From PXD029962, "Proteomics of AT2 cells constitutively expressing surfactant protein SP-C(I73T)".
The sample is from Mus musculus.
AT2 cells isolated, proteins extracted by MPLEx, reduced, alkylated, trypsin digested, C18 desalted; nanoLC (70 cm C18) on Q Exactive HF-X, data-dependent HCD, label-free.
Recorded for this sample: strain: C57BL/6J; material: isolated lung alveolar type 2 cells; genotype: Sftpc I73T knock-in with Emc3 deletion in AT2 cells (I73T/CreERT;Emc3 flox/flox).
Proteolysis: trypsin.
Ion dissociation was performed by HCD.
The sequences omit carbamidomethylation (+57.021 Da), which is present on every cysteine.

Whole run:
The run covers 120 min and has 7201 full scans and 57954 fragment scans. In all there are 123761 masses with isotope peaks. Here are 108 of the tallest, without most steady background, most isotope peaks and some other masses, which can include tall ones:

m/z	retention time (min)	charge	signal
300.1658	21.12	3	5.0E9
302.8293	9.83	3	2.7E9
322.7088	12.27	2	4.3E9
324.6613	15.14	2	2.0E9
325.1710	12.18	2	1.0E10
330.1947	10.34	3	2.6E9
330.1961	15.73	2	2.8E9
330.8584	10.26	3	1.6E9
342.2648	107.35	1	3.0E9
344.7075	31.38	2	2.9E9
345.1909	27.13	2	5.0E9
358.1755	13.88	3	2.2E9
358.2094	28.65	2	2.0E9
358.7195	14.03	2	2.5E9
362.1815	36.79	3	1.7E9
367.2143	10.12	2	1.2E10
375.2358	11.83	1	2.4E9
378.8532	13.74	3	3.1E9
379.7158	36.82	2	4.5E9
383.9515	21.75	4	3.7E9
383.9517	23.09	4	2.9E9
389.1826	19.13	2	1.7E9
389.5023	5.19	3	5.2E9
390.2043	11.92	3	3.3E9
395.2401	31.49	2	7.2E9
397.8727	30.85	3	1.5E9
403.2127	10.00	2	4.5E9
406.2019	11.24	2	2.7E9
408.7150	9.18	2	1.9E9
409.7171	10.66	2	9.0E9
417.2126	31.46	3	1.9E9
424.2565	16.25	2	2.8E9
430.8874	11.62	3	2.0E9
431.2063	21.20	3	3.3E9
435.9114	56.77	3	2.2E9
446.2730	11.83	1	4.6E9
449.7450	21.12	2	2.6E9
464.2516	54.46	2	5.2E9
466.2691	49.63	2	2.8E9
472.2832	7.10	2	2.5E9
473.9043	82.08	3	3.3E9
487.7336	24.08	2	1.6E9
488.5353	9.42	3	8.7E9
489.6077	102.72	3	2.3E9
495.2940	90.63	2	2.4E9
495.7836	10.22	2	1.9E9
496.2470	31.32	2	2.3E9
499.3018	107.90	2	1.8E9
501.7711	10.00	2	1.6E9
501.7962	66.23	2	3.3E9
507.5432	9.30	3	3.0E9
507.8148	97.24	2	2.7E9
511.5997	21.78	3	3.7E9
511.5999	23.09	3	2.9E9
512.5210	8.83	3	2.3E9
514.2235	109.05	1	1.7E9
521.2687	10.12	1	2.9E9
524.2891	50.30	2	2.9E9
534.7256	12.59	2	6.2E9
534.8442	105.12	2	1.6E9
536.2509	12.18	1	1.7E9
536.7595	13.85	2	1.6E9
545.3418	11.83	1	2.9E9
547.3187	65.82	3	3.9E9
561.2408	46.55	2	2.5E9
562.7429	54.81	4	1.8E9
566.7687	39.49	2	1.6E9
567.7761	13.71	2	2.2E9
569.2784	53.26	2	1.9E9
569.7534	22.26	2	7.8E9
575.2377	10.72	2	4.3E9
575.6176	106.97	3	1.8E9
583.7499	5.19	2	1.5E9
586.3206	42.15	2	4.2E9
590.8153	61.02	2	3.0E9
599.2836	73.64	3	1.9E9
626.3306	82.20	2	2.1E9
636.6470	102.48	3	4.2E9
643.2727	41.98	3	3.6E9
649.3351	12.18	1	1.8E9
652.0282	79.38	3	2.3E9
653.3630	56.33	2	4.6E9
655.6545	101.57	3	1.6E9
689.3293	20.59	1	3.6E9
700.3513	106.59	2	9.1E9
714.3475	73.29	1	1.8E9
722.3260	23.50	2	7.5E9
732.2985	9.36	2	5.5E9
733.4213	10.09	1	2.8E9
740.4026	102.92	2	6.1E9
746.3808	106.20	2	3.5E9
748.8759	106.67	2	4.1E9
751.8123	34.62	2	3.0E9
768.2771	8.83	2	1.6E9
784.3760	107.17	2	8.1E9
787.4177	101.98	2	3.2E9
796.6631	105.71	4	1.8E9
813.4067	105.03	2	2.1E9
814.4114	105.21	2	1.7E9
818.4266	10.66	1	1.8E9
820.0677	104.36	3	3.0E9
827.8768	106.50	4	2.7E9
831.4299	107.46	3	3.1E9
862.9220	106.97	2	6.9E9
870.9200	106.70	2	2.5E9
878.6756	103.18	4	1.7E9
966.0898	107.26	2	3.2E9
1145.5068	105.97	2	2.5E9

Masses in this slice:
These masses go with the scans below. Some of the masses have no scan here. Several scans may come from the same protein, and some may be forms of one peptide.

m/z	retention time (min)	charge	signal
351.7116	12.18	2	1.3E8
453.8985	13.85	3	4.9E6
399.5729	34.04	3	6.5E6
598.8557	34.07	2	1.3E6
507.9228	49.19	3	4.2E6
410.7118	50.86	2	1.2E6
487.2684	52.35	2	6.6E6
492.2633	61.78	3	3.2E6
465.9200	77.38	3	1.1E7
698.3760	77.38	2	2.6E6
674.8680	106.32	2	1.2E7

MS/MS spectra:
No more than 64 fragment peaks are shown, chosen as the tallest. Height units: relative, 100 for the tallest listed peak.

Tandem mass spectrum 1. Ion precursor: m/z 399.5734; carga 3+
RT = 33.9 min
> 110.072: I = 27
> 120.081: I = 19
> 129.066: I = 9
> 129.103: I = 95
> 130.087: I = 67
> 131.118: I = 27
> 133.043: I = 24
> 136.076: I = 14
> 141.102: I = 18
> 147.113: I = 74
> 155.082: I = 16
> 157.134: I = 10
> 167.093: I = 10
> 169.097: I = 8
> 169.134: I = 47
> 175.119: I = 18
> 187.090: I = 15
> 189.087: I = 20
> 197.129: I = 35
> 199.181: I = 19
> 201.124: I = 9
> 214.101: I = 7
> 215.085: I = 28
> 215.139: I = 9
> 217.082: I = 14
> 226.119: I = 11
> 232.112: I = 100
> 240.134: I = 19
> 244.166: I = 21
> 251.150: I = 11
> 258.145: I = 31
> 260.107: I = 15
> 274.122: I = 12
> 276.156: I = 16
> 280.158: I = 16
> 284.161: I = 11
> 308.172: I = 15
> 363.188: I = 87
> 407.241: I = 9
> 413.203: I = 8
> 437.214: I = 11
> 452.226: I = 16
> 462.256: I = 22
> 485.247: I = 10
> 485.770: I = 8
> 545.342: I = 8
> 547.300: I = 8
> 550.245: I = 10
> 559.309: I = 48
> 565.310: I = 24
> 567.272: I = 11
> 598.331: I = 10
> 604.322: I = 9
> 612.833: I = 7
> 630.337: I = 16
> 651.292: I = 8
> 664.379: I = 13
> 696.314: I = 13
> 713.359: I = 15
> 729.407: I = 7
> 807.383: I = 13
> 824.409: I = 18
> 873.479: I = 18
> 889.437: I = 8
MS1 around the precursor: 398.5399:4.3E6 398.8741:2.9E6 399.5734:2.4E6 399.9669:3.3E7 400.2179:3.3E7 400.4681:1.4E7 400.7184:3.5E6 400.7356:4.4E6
Peptide call: IIPGAAEKIER
Assignment confidence: fairly confident, 90%
Peak identities: y1 175.119, a2 199.181, y9(2+) 485.770, y4 545.342, y8 873.479

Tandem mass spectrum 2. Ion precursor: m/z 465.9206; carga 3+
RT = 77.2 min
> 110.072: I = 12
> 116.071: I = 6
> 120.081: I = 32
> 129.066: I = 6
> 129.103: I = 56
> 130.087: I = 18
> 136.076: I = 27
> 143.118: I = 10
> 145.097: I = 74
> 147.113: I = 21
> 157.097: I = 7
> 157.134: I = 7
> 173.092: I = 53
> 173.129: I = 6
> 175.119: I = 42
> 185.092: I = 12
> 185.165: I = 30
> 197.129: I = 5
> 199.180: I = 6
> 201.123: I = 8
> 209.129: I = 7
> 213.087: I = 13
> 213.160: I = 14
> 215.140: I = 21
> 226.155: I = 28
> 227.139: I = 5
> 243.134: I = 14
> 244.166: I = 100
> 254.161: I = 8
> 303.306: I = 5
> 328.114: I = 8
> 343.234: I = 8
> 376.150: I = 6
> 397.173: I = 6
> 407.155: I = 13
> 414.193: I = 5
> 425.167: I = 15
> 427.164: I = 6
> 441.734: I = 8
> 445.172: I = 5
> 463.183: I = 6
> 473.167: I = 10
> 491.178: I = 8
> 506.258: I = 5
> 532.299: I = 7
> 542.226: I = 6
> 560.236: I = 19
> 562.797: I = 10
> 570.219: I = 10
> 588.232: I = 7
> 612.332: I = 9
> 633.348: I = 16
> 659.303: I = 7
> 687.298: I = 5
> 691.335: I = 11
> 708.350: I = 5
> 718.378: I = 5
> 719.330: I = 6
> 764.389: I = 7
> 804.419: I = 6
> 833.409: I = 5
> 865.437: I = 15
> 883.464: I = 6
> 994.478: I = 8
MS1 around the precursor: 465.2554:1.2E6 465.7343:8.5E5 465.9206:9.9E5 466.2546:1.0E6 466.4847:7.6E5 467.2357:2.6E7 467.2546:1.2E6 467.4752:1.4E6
Peptide call: TAVLETMTAFRR
Assignment confidence: fairly confident, 90%
Peak identities: immonium F 120.081, a2 145.097, b2 173.092, y1 175.119, internal VL-28 185.165, internal VL 213.160, internal LE-28 215.140, internal LE 243.134, a3 244.166, y7(2+) 441.734, internal ETMT 463.183, y8(2+) 506.258, y4-17 532.299, y9(2+) 562.797, y10(2+) 612.332, y5-17 633.348, y6-17 764.389, y7-17 865.437, y8-17 994.478

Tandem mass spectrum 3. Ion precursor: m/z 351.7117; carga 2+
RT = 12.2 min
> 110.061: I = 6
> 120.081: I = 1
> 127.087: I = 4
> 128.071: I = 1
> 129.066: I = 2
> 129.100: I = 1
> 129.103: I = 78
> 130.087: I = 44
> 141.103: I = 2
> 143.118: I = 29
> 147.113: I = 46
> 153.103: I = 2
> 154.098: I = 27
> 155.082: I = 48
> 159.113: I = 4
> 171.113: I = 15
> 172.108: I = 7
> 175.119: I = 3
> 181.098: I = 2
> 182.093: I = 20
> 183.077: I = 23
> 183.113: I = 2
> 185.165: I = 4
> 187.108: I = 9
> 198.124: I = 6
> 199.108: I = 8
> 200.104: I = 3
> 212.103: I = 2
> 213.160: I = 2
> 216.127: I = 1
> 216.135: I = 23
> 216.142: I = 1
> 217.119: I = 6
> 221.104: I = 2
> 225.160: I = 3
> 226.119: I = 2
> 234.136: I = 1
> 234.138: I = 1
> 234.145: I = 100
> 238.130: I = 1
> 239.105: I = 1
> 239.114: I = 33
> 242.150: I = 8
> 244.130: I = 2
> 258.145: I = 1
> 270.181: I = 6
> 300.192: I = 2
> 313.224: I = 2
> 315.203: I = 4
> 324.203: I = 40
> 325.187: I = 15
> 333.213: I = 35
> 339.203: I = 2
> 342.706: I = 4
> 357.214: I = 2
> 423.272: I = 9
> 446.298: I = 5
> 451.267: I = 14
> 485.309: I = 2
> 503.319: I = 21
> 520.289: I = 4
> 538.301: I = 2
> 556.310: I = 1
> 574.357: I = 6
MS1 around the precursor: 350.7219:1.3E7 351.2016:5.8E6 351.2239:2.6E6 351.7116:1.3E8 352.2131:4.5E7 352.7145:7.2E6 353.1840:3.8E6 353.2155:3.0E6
Peptide call: QAGLVSK
Assignment confidence: confident, 99%
Peak identities: internal AG 129.066, y1-18 129.103, y1-17 130.087, internal GL-28 143.118, y1 147.113, internal VS-28 159.113, internal GL 171.113, a2 172.108, b2-18 182.093, b2-17 183.077, internal LV-28 185.165, internal VS 187.108, b2 200.104, internal LV 213.160, y2-18 216.135, y2-17 217.119, y2 234.145, b3-18 239.114, internal AGL 242.150, internal GLV 270.181, internal LVS 300.192, y3-18 315.203, y3 333.213, precursor-18(2+) 342.706, internal GLVS 357.214, y4 446.298, b5-18 451.267, y5-18 485.309, y5 503.319, b6-18 538.301, b6 556.310, y6 574.357

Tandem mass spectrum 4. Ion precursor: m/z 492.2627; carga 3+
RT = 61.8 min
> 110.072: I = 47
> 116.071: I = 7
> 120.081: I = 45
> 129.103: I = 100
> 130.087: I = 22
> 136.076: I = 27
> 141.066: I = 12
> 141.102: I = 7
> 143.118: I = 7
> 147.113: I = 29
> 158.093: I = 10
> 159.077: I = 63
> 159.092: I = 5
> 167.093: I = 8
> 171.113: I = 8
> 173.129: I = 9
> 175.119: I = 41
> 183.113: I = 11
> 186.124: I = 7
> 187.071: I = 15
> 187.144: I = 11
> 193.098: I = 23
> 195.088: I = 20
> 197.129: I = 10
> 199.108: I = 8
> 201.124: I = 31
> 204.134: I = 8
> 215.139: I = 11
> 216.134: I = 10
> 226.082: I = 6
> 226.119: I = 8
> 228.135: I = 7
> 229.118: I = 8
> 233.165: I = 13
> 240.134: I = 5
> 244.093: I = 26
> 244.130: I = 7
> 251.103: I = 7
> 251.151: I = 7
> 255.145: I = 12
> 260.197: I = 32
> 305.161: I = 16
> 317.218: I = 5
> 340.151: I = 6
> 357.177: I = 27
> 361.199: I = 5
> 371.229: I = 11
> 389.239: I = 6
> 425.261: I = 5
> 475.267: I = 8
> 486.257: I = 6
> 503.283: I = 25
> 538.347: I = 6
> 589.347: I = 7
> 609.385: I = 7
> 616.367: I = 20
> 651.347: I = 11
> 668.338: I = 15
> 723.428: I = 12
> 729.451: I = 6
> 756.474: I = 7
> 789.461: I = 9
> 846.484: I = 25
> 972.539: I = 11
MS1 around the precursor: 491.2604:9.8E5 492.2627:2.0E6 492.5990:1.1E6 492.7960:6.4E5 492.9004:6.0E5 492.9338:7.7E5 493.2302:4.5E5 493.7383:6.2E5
Peptide call: DATSKDQLINELK
Assignment confidence: confident, 99%
Peak identities: y1-18 129.103, y1-17 130.087, y1 147.113, a2 159.077, b2 187.071, y2 260.197, internal DQL 357.177, y3-18 371.229, y3 389.239, precursor-18(3+) 486.257, y4 503.283, y5 616.367, y6 729.451, y8 972.539

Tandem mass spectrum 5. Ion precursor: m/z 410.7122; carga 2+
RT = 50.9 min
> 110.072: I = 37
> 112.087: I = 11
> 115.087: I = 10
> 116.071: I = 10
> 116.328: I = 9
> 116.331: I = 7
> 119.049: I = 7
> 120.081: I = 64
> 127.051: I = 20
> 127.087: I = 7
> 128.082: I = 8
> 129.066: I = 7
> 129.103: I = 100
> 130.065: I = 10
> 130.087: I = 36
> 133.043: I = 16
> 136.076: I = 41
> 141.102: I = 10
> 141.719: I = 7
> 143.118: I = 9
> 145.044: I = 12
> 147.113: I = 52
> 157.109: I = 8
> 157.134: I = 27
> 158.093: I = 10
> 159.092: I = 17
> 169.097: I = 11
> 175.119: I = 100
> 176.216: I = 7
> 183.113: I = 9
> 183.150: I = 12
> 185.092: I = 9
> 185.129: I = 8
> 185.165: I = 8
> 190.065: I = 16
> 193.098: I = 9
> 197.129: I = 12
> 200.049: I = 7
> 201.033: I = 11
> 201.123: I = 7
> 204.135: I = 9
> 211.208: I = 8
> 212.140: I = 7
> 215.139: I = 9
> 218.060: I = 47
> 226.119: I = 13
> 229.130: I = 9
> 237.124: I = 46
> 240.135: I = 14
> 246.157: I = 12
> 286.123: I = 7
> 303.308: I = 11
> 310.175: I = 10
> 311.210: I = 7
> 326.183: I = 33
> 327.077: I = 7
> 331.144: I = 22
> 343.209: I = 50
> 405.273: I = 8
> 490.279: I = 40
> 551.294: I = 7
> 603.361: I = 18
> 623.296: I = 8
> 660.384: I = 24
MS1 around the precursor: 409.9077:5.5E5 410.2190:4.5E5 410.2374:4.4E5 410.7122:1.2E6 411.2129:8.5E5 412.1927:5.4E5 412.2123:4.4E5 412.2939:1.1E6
Peptide call: CGLFPAR
Assignment confidence: confident, 99%
Peak identities: immonium R-17 112.087, immonium F 120.081, a1 133.043, y1-18 157.109, y1-17 158.093, y1 175.119, a2 190.065, b2-18 200.049, b2 218.060, y2-17 229.130, y2 246.157, y3-17 326.183, b3 331.144, y3 343.209, y4 490.279, y5 603.361, y6 660.384

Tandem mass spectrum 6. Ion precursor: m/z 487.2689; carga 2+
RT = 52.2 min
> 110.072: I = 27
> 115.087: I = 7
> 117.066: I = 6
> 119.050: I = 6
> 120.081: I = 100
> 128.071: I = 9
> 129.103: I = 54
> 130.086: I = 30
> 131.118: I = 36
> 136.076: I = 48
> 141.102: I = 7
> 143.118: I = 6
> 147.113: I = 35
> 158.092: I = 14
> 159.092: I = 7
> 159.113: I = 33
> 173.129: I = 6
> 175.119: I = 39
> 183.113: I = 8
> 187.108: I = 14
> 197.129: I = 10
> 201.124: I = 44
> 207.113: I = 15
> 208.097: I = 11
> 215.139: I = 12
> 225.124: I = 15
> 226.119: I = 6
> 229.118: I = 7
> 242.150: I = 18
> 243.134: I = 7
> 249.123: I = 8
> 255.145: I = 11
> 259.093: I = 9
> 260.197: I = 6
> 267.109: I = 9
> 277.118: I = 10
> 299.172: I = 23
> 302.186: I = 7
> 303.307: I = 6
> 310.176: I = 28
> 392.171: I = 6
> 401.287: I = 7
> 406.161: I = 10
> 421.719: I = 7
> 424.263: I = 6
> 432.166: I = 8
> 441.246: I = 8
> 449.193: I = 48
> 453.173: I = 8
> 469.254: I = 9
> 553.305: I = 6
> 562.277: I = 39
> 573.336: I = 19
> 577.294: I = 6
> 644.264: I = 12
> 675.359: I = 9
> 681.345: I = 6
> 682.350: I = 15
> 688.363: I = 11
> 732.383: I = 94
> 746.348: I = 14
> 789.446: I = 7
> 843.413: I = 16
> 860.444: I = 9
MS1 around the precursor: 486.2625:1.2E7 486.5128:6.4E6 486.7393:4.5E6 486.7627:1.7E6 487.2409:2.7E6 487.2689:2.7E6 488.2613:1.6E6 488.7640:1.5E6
Peptide call: LQGLLGCGR
Assignment confidence: confident, 99%
Peak identities: y1-17 158.092, y1 175.119, b2-17 225.124, b2 242.150, b3 299.172, y3 392.171, y4-17 432.166, y4 449.193, y5 562.277, y6 675.359, y7 732.383, y8-17 843.413, y8 860.444

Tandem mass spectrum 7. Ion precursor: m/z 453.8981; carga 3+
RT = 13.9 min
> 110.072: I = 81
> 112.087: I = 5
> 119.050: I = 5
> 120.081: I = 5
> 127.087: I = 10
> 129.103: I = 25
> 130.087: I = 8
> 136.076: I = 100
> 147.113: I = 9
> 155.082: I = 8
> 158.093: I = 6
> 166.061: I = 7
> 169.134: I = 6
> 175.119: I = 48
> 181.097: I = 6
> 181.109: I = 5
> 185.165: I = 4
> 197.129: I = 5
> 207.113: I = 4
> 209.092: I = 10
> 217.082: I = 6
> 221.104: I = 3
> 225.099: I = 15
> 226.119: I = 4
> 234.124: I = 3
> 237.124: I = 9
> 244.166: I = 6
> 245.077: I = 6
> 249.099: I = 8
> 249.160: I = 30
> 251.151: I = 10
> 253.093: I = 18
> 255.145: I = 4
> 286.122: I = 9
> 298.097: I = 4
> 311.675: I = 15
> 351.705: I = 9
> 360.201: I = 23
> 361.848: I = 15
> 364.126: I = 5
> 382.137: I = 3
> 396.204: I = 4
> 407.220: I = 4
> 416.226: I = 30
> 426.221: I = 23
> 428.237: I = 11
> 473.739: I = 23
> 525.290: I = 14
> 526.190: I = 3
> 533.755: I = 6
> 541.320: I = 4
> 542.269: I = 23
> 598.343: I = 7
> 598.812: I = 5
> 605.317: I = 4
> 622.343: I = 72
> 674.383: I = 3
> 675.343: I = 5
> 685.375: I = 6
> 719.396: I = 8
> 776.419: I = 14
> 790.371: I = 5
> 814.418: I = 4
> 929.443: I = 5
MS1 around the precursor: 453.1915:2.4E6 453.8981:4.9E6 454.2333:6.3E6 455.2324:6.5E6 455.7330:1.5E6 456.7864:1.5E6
Peptide call: YLHDESGLNRR
Assignment confidence: confident, 99%
Peak identities: immonium H 110.072, immonium R-17 112.087, immonium Y 136.076, y1-17 158.093, y1 175.119, internal ES 217.082, internal HD-28 225.099, internal DE 245.077, a2 249.160, internal LH 251.151, internal HD 253.093, y6(2+) 351.705, y9(3+) 361.848, internal HDE-18 364.126, internal HDE 382.137, b3-18 396.204, y7-18(2+) 407.220, y7(2+) 416.226, y3-17 428.237, y8(2+) 473.739, y9-17(2+) 533.755, y4-17 541.320, y9(2+) 542.269, y5-17 598.343, y10(2+) 598.812, y6-17 685.375, y7-17 814.418, y8-17 929.443

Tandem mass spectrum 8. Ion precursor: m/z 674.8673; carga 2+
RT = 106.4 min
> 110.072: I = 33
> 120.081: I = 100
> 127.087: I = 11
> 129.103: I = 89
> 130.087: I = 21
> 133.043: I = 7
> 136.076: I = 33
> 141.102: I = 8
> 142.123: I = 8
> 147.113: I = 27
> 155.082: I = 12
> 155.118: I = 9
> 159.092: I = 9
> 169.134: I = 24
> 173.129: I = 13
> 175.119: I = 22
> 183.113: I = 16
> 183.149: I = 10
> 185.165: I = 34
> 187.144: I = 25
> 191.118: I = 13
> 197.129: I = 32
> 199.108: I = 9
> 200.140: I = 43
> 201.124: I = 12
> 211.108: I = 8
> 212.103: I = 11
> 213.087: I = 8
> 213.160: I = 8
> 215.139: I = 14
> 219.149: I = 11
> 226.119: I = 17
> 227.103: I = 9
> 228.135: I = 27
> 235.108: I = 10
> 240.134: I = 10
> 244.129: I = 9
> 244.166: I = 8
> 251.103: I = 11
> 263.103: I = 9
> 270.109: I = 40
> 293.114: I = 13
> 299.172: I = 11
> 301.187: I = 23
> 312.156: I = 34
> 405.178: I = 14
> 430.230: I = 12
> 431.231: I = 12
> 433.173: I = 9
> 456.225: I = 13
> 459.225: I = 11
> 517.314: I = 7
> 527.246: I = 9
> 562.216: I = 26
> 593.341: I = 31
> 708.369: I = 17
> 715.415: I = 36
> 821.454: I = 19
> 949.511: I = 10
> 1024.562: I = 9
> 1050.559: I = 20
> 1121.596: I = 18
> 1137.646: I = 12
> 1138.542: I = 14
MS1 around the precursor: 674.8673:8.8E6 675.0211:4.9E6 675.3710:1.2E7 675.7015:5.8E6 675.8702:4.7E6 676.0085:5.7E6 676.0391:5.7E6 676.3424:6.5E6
Peptide call: NLATQLDSAFIR
Assignment confidence: confident, 99%
Peak identities: immonium F 120.081, y1 175.119, a2 200.140, b2-17 211.108, b2 228.135, b3 299.172, y5 593.341, y6 708.369, y7 821.454, y8 949.511, y9 1050.559, y10 1121.596

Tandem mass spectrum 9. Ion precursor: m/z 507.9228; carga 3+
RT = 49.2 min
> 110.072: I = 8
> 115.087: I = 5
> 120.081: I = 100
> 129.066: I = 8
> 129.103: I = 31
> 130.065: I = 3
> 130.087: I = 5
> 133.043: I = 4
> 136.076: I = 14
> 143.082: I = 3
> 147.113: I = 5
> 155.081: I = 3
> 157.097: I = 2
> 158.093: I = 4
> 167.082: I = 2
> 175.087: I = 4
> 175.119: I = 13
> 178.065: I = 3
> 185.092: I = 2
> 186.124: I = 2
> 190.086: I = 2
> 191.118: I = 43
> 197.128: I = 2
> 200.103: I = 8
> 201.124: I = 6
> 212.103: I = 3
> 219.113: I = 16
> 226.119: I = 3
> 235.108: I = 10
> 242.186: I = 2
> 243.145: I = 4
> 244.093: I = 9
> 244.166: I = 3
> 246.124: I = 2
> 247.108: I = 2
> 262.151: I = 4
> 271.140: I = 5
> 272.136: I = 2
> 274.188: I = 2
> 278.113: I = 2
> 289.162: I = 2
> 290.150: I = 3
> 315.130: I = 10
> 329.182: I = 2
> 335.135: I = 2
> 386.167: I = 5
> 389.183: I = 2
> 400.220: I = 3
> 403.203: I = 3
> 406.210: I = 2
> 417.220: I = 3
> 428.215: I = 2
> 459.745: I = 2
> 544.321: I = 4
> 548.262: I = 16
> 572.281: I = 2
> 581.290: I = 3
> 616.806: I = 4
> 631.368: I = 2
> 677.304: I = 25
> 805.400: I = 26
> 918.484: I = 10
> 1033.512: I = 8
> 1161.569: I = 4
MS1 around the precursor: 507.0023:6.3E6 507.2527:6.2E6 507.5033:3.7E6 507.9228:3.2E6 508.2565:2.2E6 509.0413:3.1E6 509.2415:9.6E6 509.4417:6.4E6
Peptide call: AFAAGADIKEMQNR
Assignment confidence: confident, 99%
Peak identities: internal AA-28 115.087, immonium F 120.081, internal AG 129.066, internal AA 143.082, y1-17 158.093, y1 175.119, a2 191.118, internal AAG 200.103, b2 219.113, internal IK 242.186, internal GAD 244.093, internal AAGA 271.140, y2 289.162, b3 290.150, internal AGAD 315.130, internal KEM 389.183, y6(2+) 403.203, y3 417.220, y7(2+) 459.745, y4 548.262, y10-18(2+) 572.281, y10(2+) 581.290, y11(2+) 616.806, y5 677.304, y6 805.400, y7 918.484, y8 1033.512, y10 1161.569

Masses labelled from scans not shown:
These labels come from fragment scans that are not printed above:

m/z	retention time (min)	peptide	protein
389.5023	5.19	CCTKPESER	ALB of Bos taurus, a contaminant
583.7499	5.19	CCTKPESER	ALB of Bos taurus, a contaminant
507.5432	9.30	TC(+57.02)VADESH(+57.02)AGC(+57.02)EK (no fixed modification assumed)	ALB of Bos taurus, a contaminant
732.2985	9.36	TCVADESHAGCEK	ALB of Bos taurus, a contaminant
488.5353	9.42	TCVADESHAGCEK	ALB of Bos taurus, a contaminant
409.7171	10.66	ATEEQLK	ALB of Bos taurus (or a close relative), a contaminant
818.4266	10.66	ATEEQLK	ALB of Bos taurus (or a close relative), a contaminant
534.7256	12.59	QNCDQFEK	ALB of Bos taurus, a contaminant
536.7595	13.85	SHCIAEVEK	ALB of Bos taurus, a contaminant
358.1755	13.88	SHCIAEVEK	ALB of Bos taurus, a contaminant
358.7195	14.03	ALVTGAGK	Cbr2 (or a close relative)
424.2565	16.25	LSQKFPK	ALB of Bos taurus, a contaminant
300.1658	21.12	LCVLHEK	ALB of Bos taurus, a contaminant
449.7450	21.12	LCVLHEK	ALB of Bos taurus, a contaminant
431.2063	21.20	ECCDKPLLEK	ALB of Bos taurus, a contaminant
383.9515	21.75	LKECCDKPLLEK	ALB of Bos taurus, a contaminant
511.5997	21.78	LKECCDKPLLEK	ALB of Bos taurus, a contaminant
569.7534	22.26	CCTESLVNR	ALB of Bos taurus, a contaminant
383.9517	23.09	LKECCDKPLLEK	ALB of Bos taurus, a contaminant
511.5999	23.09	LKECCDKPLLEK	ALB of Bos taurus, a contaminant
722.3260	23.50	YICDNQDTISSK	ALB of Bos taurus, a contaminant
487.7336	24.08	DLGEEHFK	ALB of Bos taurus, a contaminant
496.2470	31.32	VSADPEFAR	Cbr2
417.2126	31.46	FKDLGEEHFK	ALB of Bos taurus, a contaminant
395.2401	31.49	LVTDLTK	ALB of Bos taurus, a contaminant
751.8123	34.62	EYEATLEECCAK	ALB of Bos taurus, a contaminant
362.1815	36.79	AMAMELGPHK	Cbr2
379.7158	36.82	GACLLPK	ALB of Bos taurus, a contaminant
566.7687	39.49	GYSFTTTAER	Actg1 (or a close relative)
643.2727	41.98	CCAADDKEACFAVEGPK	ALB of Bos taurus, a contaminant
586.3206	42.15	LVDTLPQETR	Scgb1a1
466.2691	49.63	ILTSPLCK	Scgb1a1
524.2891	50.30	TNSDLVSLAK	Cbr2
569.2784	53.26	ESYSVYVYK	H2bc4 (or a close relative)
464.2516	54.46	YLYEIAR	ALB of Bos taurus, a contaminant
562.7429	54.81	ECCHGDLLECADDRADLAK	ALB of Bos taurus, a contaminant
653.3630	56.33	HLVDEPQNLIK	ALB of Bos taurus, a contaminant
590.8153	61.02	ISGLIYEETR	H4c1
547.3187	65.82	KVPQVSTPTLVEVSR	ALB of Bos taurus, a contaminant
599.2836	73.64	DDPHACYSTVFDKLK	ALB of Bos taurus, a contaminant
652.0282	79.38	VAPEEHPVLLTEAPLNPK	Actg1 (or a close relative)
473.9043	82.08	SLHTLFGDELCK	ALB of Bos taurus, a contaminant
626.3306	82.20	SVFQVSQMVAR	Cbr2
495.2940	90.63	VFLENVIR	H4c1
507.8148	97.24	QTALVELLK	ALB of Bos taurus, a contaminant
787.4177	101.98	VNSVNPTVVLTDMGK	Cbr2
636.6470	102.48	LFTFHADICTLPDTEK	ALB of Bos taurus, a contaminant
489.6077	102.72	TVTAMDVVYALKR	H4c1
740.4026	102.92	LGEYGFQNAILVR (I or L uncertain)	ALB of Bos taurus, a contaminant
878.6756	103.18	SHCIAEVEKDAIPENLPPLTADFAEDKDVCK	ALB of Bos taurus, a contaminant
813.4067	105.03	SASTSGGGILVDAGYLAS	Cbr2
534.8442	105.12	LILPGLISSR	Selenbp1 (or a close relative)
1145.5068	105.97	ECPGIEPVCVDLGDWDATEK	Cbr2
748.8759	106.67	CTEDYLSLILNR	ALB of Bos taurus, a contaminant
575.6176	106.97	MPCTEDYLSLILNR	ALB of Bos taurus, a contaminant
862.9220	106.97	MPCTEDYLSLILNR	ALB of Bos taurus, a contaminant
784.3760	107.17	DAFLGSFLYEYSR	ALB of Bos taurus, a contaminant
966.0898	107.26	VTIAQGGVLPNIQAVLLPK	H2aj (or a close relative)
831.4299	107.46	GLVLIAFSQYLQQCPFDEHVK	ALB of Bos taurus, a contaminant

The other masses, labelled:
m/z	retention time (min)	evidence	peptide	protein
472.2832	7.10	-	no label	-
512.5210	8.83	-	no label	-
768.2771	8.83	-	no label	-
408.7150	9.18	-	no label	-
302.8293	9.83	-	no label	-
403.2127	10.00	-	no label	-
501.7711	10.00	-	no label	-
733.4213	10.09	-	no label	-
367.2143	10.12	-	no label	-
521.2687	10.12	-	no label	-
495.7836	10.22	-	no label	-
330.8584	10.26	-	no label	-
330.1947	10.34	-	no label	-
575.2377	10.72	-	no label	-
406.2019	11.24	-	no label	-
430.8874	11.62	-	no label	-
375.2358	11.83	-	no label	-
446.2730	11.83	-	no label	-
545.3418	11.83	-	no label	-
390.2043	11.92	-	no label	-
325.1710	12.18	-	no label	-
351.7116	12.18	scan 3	QAGLVSK	Echs1
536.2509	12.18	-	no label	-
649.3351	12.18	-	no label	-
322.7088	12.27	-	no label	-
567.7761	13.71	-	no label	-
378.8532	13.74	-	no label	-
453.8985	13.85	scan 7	YLHDESGLNRR	Septin2
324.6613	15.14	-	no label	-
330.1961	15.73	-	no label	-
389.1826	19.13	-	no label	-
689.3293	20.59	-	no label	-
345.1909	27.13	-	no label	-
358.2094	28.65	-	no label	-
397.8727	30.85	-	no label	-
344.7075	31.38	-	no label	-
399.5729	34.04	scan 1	IIPGAAEKIER	Septin2
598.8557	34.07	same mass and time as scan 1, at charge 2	IIPGAAEKIER	Septin2
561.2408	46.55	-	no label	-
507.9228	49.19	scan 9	AFAAGADIKEMQNR	Echs1
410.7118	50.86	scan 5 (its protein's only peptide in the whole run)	CGLFPAR	Sgpp2 (rests on one peptide)
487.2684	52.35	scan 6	LQGLLGCGR	Aldh3b1 (or a close relative)
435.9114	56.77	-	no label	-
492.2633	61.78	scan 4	DATSKDQLINELK	Golga3
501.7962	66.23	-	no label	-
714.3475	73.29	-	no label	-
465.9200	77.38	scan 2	TAVLETMTAFRR	Alad
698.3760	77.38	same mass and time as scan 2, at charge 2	TAVLETMTAFRR	Alad
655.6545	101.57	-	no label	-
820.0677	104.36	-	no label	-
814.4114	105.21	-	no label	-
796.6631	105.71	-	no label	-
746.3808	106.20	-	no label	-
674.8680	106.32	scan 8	NLATQLDSAFIR	Aldh3b1
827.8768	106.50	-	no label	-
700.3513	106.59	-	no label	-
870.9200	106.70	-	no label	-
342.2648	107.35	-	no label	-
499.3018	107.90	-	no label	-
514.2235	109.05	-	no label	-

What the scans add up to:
- Scans 1 and 7: 2 peptides of Septin-2 (Septin2, P42208). These scans cover residues 67-77 and 129-139 of its 361 residues.
- Scans 3 and 9: 2 peptides of Enoyl-CoA hydratase, mitochondrial (Echs1, Q8BH95). These scans cover residues 93-106 and 205-211 of its 290 residues.
- Scans 6 and 8: 2 peptides of Aldehyde dehydrogenase family 3 member B1 (Aldh3b1, Q80VQ0). These scans cover residues 90-101 and 294-302 of its 468 residues. 1 of the peptides could also come from a close relative.